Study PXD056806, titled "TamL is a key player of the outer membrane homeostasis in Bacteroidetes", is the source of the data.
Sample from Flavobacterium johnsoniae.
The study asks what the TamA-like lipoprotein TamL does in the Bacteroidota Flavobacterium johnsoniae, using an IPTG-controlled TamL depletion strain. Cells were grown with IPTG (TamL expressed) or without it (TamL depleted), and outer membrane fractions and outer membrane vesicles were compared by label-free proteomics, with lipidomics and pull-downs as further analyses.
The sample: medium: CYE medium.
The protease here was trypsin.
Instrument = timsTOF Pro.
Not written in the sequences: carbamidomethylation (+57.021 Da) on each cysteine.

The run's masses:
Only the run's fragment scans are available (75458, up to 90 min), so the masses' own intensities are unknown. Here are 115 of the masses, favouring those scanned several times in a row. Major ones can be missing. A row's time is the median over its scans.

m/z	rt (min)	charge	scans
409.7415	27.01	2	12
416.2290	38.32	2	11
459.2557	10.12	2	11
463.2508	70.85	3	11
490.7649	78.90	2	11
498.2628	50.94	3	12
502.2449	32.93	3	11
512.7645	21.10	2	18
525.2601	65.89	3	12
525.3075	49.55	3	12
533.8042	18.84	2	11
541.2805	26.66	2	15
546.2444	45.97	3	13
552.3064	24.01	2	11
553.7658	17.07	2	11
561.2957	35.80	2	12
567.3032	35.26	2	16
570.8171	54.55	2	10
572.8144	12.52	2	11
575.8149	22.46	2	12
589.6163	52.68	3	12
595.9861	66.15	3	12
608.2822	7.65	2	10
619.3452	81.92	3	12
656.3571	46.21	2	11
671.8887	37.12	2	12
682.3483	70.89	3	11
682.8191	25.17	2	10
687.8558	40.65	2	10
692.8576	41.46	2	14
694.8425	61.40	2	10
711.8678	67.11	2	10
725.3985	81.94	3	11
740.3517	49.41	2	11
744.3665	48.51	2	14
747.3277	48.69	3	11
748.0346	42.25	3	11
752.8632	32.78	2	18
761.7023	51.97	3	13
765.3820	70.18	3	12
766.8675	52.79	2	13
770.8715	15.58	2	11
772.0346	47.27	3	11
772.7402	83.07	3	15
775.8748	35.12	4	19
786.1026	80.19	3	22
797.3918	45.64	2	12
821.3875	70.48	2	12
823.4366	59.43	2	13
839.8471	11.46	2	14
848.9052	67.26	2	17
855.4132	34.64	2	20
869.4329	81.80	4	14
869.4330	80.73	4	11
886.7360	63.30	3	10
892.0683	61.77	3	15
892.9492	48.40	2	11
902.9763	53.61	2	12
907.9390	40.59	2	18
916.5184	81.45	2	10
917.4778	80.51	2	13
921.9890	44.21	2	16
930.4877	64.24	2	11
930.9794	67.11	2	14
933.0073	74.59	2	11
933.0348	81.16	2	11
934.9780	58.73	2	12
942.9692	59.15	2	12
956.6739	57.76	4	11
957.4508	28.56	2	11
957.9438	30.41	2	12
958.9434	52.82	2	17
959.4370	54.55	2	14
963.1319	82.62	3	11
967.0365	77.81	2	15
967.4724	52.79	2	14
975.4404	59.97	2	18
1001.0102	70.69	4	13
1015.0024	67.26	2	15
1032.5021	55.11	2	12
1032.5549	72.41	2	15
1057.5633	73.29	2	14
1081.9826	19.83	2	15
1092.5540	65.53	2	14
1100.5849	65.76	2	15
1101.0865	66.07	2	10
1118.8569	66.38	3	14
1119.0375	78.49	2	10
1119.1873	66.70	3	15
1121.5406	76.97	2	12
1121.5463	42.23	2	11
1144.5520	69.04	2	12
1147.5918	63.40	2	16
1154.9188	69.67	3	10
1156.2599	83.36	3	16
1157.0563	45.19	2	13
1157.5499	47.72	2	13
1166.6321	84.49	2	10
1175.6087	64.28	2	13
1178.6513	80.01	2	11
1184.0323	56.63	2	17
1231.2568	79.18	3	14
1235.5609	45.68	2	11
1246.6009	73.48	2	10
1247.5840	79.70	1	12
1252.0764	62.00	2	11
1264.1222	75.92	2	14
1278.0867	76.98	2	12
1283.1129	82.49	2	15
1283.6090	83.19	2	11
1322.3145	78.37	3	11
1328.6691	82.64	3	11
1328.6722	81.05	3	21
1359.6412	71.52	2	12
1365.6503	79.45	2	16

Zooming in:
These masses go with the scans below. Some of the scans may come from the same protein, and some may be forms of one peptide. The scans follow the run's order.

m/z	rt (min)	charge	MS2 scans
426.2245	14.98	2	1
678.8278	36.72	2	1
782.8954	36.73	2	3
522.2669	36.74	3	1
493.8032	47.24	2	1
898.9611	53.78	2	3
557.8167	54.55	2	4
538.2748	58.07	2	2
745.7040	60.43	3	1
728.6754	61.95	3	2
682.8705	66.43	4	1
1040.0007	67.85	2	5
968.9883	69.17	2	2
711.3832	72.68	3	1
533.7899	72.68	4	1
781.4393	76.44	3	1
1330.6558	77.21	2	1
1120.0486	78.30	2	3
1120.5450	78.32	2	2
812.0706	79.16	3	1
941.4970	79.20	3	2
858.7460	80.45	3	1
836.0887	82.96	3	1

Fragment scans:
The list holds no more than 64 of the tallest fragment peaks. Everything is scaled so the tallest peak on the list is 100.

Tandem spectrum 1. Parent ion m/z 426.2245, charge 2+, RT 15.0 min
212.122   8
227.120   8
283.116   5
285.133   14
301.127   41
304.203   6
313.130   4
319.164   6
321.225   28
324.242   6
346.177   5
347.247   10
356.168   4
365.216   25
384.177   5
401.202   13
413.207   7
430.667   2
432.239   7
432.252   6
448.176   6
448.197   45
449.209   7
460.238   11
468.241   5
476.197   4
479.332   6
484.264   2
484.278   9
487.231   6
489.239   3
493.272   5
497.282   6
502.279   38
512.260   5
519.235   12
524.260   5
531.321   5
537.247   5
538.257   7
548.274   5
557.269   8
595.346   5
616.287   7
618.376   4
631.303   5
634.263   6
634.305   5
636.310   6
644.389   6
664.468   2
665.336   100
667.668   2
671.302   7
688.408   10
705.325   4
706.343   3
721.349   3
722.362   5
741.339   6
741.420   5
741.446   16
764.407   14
Assignments:
365.216	y3 +FAK
502.279	y4 +H
665.336	y5 +Y
764.407	y6 +V
487.231	b4
634.305	b5 +F
705.325	b6 +A
484.264	y4-H2O
616.287	b5-H2O
356.168	HFA internal
448.197	YHF internal
519.235	YHFA internal
ID: SVYHFAK [secure]
Source protein: DNA-binding transcriptional regulator, AcrR family (SAMN05444388_10345, A0A1M5KEN5)

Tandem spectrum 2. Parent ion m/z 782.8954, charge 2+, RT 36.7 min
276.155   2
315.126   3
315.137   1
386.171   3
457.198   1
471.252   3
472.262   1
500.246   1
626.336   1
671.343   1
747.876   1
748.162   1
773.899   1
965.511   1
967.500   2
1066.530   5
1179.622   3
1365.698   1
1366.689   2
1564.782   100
Assignments:
276.155	y2 +EK
1066.530	y9
1179.622	y10 +I
1365.698	y12 +DA
315.126	b3 +AQD
386.171	b4 +A
671.343	b7 +ITA
773.899	precursor-H2O++
1564.782	precursor
ID: AQDAITAMRPYAEK [probable]
Source protein: ATP synthase gamma chain (atpG, A5FL19)

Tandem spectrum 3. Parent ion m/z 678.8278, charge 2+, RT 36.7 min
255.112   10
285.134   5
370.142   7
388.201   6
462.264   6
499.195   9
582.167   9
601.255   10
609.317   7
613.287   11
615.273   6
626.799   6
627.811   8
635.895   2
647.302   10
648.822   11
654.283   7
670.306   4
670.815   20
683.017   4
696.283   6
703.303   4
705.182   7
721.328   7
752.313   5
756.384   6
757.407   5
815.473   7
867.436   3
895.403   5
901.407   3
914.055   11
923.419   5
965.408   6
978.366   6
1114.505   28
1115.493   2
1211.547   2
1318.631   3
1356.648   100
Assignments:
462.264	y4
609.317	y5 +F
756.384	y6 +F
1114.505	y9 +DDQ
601.255	b5
895.403	b7 +FF
867.436	y7-NH3
613.287	y10-NH3++
965.408	b8-NH3
670.306	precursor-NH3++
1356.648	precursor
ID: NKDDQFFSVEK [probable]
Source protein: Uncharacterized protein (Fjoh_1785, A5FIZ4)

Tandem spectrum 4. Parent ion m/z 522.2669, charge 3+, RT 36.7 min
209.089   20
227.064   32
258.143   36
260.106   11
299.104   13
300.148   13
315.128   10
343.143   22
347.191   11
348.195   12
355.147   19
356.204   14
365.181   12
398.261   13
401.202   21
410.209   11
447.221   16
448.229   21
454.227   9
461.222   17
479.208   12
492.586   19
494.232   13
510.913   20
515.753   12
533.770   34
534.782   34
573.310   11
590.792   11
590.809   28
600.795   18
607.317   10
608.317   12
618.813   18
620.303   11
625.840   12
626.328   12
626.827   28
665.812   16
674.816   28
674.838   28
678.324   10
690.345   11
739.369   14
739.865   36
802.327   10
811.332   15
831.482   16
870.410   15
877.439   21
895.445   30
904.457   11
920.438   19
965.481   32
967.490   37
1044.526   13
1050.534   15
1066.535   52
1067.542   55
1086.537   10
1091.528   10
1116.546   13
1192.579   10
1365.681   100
The same neutral mass as scan 2, at another charge and at about the same time. Recurring here: scan 2's b3, y9 and y12.
Assignments:
347.191	y3 +AEK
607.317	y5 +PY
965.481	y8 +AMR
1066.535	y9 +T
533.770	y9++
625.840	y11++ +AI
1365.681	y12 +D
315.128	b3 +AQD
258.143	y2-H2O
877.439	y7-NH3
674.838	y12-NH3++
600.795	b11-H2O++
401.202	DAIT internal
1067.542	y9 M+1
ID: AQDAITAMRPYAEK [probable]
Source protein: ATP synthase gamma chain (atpG, A5FL19)

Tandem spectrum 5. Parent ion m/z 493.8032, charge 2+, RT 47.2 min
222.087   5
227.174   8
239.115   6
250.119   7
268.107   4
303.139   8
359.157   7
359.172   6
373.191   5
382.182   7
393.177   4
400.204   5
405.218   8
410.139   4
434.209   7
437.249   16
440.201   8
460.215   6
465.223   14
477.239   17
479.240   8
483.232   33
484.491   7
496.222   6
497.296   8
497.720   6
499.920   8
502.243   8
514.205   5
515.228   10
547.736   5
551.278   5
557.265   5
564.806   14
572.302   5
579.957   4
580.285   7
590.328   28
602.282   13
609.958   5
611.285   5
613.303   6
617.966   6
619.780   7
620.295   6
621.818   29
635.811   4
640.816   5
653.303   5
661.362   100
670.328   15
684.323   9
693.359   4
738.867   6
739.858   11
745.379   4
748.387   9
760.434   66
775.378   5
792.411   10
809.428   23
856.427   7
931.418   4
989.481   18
Assignments:
477.239	y4
590.328	y5 +I
661.362	y6 +A
760.434	y7 +V
227.174	b2 +LL
359.172	y3-NH3
460.215	y4-NH3
ID: LLVAITSNR [secure]
Source protein: ATP synthase gamma chain (atpG, A5FL19)

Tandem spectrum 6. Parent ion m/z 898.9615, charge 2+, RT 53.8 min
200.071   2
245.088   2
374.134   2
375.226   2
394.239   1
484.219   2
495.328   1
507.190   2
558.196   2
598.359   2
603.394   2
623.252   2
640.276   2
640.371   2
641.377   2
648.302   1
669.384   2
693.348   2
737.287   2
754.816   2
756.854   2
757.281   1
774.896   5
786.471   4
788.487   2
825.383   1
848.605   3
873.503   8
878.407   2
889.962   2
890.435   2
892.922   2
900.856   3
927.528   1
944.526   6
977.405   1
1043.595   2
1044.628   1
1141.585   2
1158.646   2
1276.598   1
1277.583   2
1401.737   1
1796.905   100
Assignments:
375.226	y3 +VEK
786.471	y7
873.503	y8 +S
944.526	y9 +A
1043.595	y10 +V
1158.646	y11 +D
1401.737	y13 +NE
774.896	y14++ +F
927.528	y9-NH3
737.287	b6-NH3
1276.598	b12-H2O
1277.583	b12-NH3
889.962	precursor-H2O++
890.435	precursor-NH3++
1796.905	precursor
ID: TFFNEDVASPSVKVEK [secure]
Source protein: beta-N-acetylhexosaminidase (Fjoh_4808, A5FAG5)

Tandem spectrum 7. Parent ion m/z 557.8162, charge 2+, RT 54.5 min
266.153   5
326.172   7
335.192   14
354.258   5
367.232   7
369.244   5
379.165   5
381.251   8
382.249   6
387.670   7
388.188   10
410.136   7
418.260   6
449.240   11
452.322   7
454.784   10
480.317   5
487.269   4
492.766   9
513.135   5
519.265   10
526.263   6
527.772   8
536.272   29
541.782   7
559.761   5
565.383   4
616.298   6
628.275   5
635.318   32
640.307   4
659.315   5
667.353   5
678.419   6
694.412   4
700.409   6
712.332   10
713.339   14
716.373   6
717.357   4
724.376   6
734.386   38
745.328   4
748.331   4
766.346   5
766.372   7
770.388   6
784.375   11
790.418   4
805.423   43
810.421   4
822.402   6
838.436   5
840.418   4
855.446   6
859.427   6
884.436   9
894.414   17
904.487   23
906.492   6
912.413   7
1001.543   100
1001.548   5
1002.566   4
Assignments:
335.192	y3 +TSK
449.240	y4 +N
635.318	y5 +W
734.386	y6 +V
805.423	y7 +A
904.487	y8 +V
1001.543	y9 +P
381.251	b4
480.317	b5 +V
716.373	y6-H2O
717.357	y6-NH3
492.766	y9-NH3++
452.322	a5
367.232	PVAV internal
ID: LPVAVWNTSK [secure]
Source protein: beta-N-acetylhexosaminidase (Fjoh_4808, A5FAG5)

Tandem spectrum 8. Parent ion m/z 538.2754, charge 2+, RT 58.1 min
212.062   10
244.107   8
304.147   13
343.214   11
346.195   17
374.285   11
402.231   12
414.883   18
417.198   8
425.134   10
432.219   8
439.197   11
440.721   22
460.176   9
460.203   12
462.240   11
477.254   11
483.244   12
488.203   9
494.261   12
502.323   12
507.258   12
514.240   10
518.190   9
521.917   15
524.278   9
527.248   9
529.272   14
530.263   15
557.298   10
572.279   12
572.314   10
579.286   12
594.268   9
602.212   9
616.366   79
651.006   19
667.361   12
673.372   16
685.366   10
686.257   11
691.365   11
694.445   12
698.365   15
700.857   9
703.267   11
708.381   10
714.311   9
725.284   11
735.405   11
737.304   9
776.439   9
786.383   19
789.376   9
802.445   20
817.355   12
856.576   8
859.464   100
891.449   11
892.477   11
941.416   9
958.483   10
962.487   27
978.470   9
Assignments:
502.323	y4
616.366	y5 +N
802.445	y6 +W
859.464	y7 +G
703.267	b6
529.272	precursor-H2O++
ID: TDGWNEILK [secure]
Source protein: beta-N-acetylhexosaminidase (Fjoh_4808, A5FAG5)

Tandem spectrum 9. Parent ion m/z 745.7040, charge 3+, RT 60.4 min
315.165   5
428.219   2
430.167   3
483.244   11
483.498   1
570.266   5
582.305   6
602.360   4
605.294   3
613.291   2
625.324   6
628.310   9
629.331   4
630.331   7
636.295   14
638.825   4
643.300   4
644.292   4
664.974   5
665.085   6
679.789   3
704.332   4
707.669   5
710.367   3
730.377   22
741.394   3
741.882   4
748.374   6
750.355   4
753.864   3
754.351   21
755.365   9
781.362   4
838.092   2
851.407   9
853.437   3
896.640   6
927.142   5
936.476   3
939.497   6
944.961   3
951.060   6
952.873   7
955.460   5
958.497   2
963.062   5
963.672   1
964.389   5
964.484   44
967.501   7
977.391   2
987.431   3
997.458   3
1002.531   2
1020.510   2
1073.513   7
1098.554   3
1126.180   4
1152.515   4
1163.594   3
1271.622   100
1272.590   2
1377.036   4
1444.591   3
Assignments:
629.331	y5
315.165	y5++
730.377	y6 +T
958.497	y8 +DL
1073.513	y9 +D
1271.622	y11 +PT
754.351	b6
851.407	b7 +P
964.484	b8 +I
643.300	PTDDLT internal
ID: RAYSFEPIPTDDLTPEQQK [probable]
Source protein: beta-N-acetylhexosaminidase (Fjoh_4808, A5FAG5)

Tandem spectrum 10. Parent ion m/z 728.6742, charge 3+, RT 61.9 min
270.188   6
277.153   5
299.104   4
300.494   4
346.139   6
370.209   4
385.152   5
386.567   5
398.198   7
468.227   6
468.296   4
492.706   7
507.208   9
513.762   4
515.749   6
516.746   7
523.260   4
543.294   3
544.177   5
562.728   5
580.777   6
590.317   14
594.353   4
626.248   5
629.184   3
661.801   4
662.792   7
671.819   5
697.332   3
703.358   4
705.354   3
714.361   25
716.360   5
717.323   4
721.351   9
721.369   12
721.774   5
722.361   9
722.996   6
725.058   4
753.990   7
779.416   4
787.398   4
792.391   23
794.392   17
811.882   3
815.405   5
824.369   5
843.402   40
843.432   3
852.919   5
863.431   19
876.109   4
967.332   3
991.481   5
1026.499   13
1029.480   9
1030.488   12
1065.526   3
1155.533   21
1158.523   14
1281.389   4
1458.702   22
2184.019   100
Assignments:
590.317	y5
721.351	y6 +M
792.391	y7 +A
863.431	y8 +A
1026.499	y9 +Y
1155.533	y10 +E
270.188	b2 +RL
468.296	b4 +PT
714.361	b6 +MD
843.402	b7 +E
1029.480	b8 +W
1158.523	b9 +E
662.792	y11-NH3++
697.332	b6-NH3
824.369	b14-H2O++
815.405	a7
722.996	precursor-NH3+++
2184.019	precursor
ID: RLPTMDEWEYAAMADEKK [secure]
Source protein: Formylglycine-generating enzyme, required for sulfatase activity, contains SUMF1/FGE domain (SAMN05444388_105163, A0A1M5NXV8)

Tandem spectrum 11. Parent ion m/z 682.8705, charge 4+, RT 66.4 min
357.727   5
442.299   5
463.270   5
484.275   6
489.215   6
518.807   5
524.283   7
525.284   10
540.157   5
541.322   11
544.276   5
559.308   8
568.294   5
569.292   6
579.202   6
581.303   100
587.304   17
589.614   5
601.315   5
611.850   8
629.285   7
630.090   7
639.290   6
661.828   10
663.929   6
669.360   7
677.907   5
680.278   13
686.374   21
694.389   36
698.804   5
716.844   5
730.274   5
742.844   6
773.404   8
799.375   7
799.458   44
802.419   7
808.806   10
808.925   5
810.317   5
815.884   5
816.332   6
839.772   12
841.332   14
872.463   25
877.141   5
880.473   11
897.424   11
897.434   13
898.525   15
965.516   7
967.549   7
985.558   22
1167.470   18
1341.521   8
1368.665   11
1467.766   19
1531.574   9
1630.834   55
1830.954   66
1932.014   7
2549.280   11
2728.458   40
Assignments:
1467.766	y12
1630.834	y13 +Y
544.276	y13+++
1830.954	y15 +SL
965.516	y16++ +V
877.141	y22+++
442.299	b4
686.374	b6 +DE
799.458	b7 +I
898.525	b8 +V
985.558	b9 +S
872.463	b15++
967.549	b9-H2O
484.275	b9-H2O++
2728.458	precursor
ID: VITKDEIVSLYMDHVLEKDQKPK [probable]
Source protein: DNA-binding transcriptional regulator, AcrR family (SAMN05444388_10345, A0A1M5KEN5)
Another precursor seems to contribute: YNRYEDYYWIGVSYR, charge 3, m/z 682.98; its peaks: y4 524.283, y5 581.303, y6 694.389, y7 880.473, b8 1167.470

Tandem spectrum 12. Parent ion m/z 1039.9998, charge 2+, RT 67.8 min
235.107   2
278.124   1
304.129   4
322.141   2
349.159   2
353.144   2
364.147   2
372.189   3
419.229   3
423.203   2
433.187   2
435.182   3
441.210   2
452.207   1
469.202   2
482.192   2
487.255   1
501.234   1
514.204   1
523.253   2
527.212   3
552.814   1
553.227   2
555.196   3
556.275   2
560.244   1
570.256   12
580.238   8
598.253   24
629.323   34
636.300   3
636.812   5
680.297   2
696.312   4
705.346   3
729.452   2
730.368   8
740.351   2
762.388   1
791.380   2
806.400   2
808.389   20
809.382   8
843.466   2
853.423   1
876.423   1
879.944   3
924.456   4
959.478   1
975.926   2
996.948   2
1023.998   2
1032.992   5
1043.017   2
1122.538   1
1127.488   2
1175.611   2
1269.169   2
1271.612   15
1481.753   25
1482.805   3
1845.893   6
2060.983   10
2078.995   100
Relative to scan 9, this peptide measures about 156.11 Da lighter. The peaks in common include that scan's y5, y6 and y11. Moved by the same mass: scan 9's b6 to 598.253 (b5 here), b8 to 808.389 (b7 here).
Assignments:
629.323	y5
730.368	y6 +T
843.466	y7 +L
1271.612	y11
636.300	y11++
1481.753	y13 +PI
235.107	b2 +AY
322.141	b3 +S
469.202	b4 +F
598.253	b5 +E
808.389	b7 +PI
304.129	b3-H2O
580.238	b5-H2O
570.256	a5
2078.995	precursor
487.255	FEPI internal
527.212	YSFE internal
ID: AYSFEPIPTDDLTPEQQK [probable]
Source protein: beta-N-acetylhexosaminidase (Fjoh_4808, A5FAG5)

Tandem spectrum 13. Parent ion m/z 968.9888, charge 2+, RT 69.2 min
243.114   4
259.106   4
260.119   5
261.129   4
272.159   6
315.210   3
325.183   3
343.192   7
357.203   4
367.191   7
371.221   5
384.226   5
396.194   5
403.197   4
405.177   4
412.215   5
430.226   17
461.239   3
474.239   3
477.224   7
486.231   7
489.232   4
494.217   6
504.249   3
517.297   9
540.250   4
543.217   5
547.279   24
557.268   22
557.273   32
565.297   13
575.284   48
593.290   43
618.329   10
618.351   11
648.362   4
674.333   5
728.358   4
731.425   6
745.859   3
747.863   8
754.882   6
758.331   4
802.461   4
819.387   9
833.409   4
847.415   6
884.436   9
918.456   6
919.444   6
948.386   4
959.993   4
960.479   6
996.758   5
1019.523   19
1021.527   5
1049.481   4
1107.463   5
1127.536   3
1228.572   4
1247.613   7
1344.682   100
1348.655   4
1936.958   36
Assignments:
517.297	y4
618.351	y5 +T
731.425	y6 +I
802.461	y7 +A
1019.523	y9 +GC
1247.613	y11 +EV
1344.682	y12 +P
833.409	y15++ +ASY
272.159	b3 +AVT
343.192	b4 +A
430.226	b5 +S
593.290	b6 +Y
819.387	b8 +PE
918.456	b9 +V
745.859	y13-NH3++
325.183	b4-H2O
412.215	b5-H2O
575.284	b6-H2O
565.297	a6
959.993	precursor-H2O++
960.479	precursor-NH3++
1936.958	precursor
489.232	YPEV internal
543.217	PEVGC internal
ID: AVTASYPEVGCAITQELK [secure]
Source protein: beta-N-acetylhexosaminidase (Fjoh_4808, A5FAG5)

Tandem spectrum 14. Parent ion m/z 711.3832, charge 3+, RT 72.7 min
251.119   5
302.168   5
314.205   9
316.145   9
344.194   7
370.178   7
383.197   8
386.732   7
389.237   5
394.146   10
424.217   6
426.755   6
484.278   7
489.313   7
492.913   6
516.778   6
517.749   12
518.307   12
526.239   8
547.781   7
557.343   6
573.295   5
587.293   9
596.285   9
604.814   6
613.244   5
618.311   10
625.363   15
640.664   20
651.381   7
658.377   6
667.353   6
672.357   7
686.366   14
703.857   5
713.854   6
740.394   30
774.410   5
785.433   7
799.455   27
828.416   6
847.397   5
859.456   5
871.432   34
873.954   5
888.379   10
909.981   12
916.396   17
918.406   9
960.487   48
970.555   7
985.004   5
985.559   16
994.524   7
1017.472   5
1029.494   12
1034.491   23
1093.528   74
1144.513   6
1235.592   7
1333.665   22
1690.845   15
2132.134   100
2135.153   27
Against scan 11, this peptide measures about 596.33 Da lighter. The peaks in common include scan 11's b6, b7 and b9. Shifted by that mass, divided by the ion's charge: that scan's y12 to 871.432 (y7 here), y13 to 1034.491 (y8 here), y16++ to 667.353 (y11++ here).
Assignments:
389.237	y3 +LEK
625.363	y5 +HV
740.394	y6 +D
871.432	y7 +M
1034.491	y8 +Y
517.749	y8++
1333.665	y11 +VSL
667.353	y11++
1690.845	y14 +DEI
960.487	y16++ +TK
640.664	y16+++
314.205	b3 +VIT
686.366	b6 +KDE
799.455	b7 +I
985.559	b9 +VS
1017.472	y8-NH3
484.278	b9-H2O++
985.004	b17-NH3++
658.377	a6
ID: VITKDEIVSLYMDHVLEK [secure]
Source protein: DNA-binding transcriptional regulator, AcrR family (SAMN05444388_10345, A0A1M5KEN5)

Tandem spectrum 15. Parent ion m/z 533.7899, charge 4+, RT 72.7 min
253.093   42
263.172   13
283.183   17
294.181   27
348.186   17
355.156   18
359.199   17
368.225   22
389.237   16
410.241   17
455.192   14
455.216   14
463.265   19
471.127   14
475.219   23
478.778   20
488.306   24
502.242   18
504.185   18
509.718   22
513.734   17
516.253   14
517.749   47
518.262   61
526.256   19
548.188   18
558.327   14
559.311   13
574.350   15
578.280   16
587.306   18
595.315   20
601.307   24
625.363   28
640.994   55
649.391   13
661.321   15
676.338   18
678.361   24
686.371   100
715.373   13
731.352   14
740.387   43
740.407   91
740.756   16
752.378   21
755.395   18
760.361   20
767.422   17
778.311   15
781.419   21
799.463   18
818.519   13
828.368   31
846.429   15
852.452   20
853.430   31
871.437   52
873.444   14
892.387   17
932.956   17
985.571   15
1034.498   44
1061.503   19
Same neutral mass as scan 14, in a different charge state and at about the same time. Recurring here: scan 14's b7, b9, y3, y5, y6, y7, y8 and y8++.
Assignments:
389.237	y3 +LEK
488.306	y4 +V
625.363	y5 +H
740.387	y6 +D
871.437	y7 +M
1034.498	y8 +Y
517.749	y8++
678.361	y17+++
686.371	b6
799.463	b7 +I
985.571	b9 +VS
853.430	y7-H2O
715.373	y12-NH3++
ID: VITKDEIVSLYMDHVLEK [secure]
Source protein: DNA-binding transcriptional regulator, AcrR family (SAMN05444388_10345, A0A1M5KEN5)

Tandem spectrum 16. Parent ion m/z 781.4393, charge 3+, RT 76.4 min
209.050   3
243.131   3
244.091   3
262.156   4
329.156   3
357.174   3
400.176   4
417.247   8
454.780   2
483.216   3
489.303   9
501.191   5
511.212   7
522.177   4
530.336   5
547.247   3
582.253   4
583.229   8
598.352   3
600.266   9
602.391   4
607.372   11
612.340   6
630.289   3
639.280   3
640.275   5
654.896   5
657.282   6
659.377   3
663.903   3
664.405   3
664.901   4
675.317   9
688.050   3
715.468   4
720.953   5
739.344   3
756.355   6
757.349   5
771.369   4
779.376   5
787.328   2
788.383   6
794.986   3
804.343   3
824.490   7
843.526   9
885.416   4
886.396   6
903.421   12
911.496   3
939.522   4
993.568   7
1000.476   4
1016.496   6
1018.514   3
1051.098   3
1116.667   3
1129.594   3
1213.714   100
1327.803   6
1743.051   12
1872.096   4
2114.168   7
Assignments:
489.303	y4
602.391	y5 +I
715.468	y6 +I
843.526	y7 +Q
1116.667	y10 +SSV
1213.714	y11 +P
607.372	y11++
663.903	y12++ +I
1743.051	y16
1872.096	y17 +E
993.568	y18++ +N
2114.168	y19 +Q
357.174	b3 +VEQ
600.266	b5 +NE
657.282	b6 +G
756.355	b7 +V
903.421	b8 +F
1016.496	b9 +I
1129.594	b10 +I
598.352	y11-H2O++
654.896	y12-H2O++
582.253	b5-H2O
583.229	b5-NH3
639.280	b6-H2O
885.416	b8-H2O
886.396	b8-NH3
244.091	NE internal
417.247	GVFI internal
501.191	EQNE internal
612.340	PSSVQI internal
664.405	y12++ M+1
664.901	y12++ M+2
ID: VEQNEGVFIIPSSVQIIVDKK [secure]
Source protein: beta-N-acetylhexosaminidase (Fjoh_4808, A5FAG5)

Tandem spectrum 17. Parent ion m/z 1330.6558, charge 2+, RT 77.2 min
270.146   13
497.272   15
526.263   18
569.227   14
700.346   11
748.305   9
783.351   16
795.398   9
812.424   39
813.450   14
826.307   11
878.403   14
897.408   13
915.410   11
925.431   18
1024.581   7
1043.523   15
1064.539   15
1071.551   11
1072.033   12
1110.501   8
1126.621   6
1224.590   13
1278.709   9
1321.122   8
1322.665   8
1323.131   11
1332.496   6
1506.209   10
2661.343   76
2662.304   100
Assignments: none
ID: unknown

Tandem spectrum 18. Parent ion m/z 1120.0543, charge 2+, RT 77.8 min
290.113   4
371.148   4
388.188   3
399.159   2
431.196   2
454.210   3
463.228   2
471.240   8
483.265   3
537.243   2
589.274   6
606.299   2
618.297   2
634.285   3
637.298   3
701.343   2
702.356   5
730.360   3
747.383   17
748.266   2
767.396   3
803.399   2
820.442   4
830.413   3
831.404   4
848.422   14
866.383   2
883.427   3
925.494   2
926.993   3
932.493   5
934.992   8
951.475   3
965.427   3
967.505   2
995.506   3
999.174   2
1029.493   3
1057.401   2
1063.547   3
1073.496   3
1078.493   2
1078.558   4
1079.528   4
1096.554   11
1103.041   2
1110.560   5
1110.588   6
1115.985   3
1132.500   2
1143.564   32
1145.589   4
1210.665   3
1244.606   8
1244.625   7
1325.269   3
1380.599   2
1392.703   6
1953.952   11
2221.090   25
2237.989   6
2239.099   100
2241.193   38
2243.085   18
Assignments:
1143.564	y12
1244.606	y13 +T
803.399	y16++ +LTF
471.240	b4
747.383	b6 +YL
848.422	b7 +T
995.506	b8 +F
1096.554	b9 +T
1029.493	y11-NH3
454.210	b4-NH3
730.360	b6-NH3
830.413	b7-H2O
831.404	b7-NH3
1079.528	b9-NH3
967.505	a8
2239.099	precursor
ID: NGIWYLTFTPDADASANGVVK [probable]
Source protein: beta-N-acetylhexosaminidase (Fjoh_4808, A5FAG5)

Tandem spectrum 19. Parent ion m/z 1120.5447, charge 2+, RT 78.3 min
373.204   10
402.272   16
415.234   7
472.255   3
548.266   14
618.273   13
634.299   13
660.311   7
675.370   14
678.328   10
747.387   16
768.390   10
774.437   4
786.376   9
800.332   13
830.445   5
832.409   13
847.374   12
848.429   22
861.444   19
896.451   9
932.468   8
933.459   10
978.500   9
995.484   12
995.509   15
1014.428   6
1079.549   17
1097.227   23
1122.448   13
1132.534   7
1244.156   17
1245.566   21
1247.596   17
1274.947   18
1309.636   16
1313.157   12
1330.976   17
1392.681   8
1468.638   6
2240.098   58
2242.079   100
Against scan 18, the neutral mass is about 0.98 Da heavier. Recurring here: that scan's b6, b7 and b8.
Assignments:
402.272	y4
675.370	y7 +SAN(+0.98)
861.444	y9 +DA
932.468	y10 +A
1392.681	y14
634.299	b5
747.387	b6 +L
848.429	b7 +T
995.509	b8 +F
2240.098	precursor
ID: NGIWYLTFTPDADASAN(+0.98)GVVK [probable]
Source protein: beta-N-acetylhexosaminidase (Fjoh_4808, A5FAG5)

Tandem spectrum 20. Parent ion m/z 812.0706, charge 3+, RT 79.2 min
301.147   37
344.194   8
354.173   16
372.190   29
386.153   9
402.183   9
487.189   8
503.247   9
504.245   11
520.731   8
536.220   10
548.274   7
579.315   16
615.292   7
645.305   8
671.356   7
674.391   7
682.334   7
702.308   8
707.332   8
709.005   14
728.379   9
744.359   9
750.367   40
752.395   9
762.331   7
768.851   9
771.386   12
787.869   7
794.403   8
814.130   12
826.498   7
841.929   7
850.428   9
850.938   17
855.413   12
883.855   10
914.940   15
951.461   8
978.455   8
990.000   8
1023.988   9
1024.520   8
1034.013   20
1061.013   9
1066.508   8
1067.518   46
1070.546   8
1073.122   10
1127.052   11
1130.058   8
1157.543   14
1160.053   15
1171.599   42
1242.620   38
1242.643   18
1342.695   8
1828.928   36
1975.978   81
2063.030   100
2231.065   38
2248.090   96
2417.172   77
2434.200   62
Assignments:
579.315	y5
1171.599	y10
1242.620	y11 +A
671.356	y12++ +V
728.379	y13++ +N
850.428	y15++ +LM
1828.928	y16 +E
914.940	y16++
1975.978	y17 +F
2063.030	y18 +S
1067.518	y19++ +A
2248.090	y20 +N
301.147	b3 +SVN
372.190	b4 +A
2231.065	b20
674.391	y6-H2O
841.929	y15-NH3++
354.173	b4-H2O
344.194	a4
2434.200	precursor
ID: SVNASFELMNVAPMNHLIDFGK [secure]
Source protein: DNA-binding transcriptional regulator, AcrR family (SAMN05444388_10345, A0A1M5KEN5)

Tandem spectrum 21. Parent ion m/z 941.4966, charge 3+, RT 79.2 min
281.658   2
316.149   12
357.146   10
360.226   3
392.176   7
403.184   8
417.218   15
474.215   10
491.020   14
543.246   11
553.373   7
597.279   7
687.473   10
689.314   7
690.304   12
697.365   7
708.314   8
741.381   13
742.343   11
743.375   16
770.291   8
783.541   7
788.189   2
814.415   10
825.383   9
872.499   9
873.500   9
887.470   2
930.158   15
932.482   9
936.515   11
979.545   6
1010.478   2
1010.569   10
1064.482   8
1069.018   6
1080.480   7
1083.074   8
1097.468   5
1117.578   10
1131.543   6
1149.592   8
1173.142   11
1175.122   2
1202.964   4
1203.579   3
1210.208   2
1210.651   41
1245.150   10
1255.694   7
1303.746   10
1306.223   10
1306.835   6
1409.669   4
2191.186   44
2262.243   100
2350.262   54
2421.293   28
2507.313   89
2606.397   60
Assignments:
783.541	y7
2191.186	y19
2262.243	y20 +A
1175.122	y21++ +S
1210.651	y22++ +A
2507.313	y23 +S
2606.397	y24 +V
316.149	b3 +SEV
403.184	b4 +S
474.215	b5 +A
689.314	b8 +SAG
1080.480	b11 +DYI
553.373	y5-H2O
1245.150	y23-H2O++
543.246	b6-H2O
ID: SEVSASAGDYIFEPSKEEIVLTLIPK [probable]
Source protein: ATP synthase gamma chain (atpG, A5FL19)

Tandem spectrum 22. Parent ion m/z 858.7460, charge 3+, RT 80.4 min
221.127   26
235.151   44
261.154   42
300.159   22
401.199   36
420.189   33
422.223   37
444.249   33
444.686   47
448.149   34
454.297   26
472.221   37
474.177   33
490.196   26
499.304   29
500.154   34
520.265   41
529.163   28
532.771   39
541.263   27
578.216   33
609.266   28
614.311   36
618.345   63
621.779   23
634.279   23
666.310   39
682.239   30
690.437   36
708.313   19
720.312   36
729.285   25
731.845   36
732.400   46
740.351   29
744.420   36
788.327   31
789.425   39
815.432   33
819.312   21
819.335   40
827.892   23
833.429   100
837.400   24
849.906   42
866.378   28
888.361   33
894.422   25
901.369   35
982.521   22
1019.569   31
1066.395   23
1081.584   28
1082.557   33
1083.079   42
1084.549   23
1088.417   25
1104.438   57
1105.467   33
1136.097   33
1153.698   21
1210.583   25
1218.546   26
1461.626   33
Assignments:
422.223	y4
261.154	y5++ +V
618.345	y6 +P
732.400	y7 +N
833.429	y8 +T
401.199	b4
1104.438	b10
815.432	y8-H2O
532.771	y10-NH3++
729.285	b7-NH3
472.221	GDWI internal
ID: TDIACANGDWILYTFTNPVTSSK [probable]
Source protein: beta-N-acetylhexosaminidase (Fjoh_4808, A5FAG5)

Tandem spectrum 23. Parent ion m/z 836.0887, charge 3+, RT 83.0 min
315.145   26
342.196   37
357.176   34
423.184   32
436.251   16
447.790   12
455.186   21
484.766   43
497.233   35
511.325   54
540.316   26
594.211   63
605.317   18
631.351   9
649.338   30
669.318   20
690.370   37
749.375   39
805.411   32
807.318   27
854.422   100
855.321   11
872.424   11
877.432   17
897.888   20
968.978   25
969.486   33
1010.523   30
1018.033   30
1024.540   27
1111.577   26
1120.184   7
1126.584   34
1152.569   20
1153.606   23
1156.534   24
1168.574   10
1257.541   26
Assignments:
854.422	y8
1024.540	y10 +GI
1152.569	y11 +Q
805.411	y15++
969.486	y18++ +NTL
1018.033	y19++ +P
357.176	b4
1010.523	b10
1168.574	b12 +SA
749.375	y7-H2O
ID: GGEIDPNTLISAWQGISYGIESAK [probable]
Source protein: beta-N-acetylhexosaminidase (Fjoh_4808, A5FAG5)

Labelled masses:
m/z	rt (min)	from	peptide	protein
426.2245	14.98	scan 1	SVYHFAK	DNA-binding transcriptional regulator, AcrR family (A0A1M5KEN5)
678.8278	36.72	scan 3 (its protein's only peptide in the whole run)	NKDDQFFSVEK	Uncharacterized protein (A5FIZ4) (rests on one peptide)
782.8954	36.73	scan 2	AQDAITAMRPYAEK	atpG
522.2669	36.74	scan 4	AQDAITAMRPYAEK	atpG
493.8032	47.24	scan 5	LLVAITSNR	atpG
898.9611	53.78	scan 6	TFFNEDVASPSVKVEK	beta-N-acetylhexosaminidase (A5FAG5)
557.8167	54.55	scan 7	LPVAVWNTSK	beta-N-acetylhexosaminidase (A5FAG5)
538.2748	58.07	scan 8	TDGWNEILK	beta-N-acetylhexosaminidase (A5FAG5)
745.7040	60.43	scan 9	RAYSFEPIPTDDLTPEQQK	beta-N-acetylhexosaminidase (A5FAG5)
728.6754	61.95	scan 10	RLPTMDEWEYAAMADEKK	Formylglycine-generating enzyme, required for sulfatase activity, contains SUMF1/FGE domain (A0A1M5NXV8)
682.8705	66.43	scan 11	VITKDEIVSLYMDHVLEKDQKPK	DNA-binding transcriptional regulator, AcrR family (A0A1M5KEN5)
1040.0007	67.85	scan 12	AYSFEPIPTDDLTPEQQK	beta-N-acetylhexosaminidase (A5FAG5)
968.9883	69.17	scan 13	AVTASYPEVGCAITQELK	beta-N-acetylhexosaminidase (A5FAG5)
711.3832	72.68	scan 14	VITKDEIVSLYMDHVLEK	DNA-binding transcriptional regulator, AcrR family (A0A1M5KEN5)
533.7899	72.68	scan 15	VITKDEIVSLYMDHVLEK	DNA-binding transcriptional regulator, AcrR family (A0A1M5KEN5)
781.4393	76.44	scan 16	VEQNEGVFIIPSSVQIIVDKK	beta-N-acetylhexosaminidase (A5FAG5)
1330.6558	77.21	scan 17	not assigned	-
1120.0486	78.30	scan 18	NGIWYLTFTPDADASANGVVK	beta-N-acetylhexosaminidase (A5FAG5)
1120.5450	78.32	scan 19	NGIWYLTFTPDADASAN(+0.98)GVVK	beta-N-acetylhexosaminidase (A5FAG5)
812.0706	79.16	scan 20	SVNASFELMNVAPMNHLIDFGK	DNA-binding transcriptional regulator, AcrR family (A0A1M5KEN5)
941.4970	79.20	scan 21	SEVSASAGDYIFEPSKEEIVLTLIPK	atpG
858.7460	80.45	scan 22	TDIACANGDWILYTFTNPVTSSK	beta-N-acetylhexosaminidase (A5FAG5)
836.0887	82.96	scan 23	GGEIDPNTLISAWQGISYGIESAK	beta-N-acetylhexosaminidase (A5FAG5)

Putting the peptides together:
- Scans 1, 11, 14, 15 and 20: 4 peptides of DNA-binding transcriptional regulator, AcrR family (SAMN05444388_10345, A0A1M5KEN5). These scans cover residues 7-36 and 188-209 of its 220 residues.
- Scans 2, 4, 5 and 21: 3 peptides of ATP synthase gamma chain (atpG, A5FL19). These scans cover residues 35-48, 78-86 and 194-219 of its 286 residues.
- Scans 6, 7, 8, 9, 12, 13, 16, 18, 19, 22 and 23: 10 peptides of beta-N-acetylhexosaminidase (Fjoh_4808, A5FAG5). These scans cover residues 32-52, 264-281, 370-402, 438-456, 580-605, 622-642 and 739-761 of its 834 residues.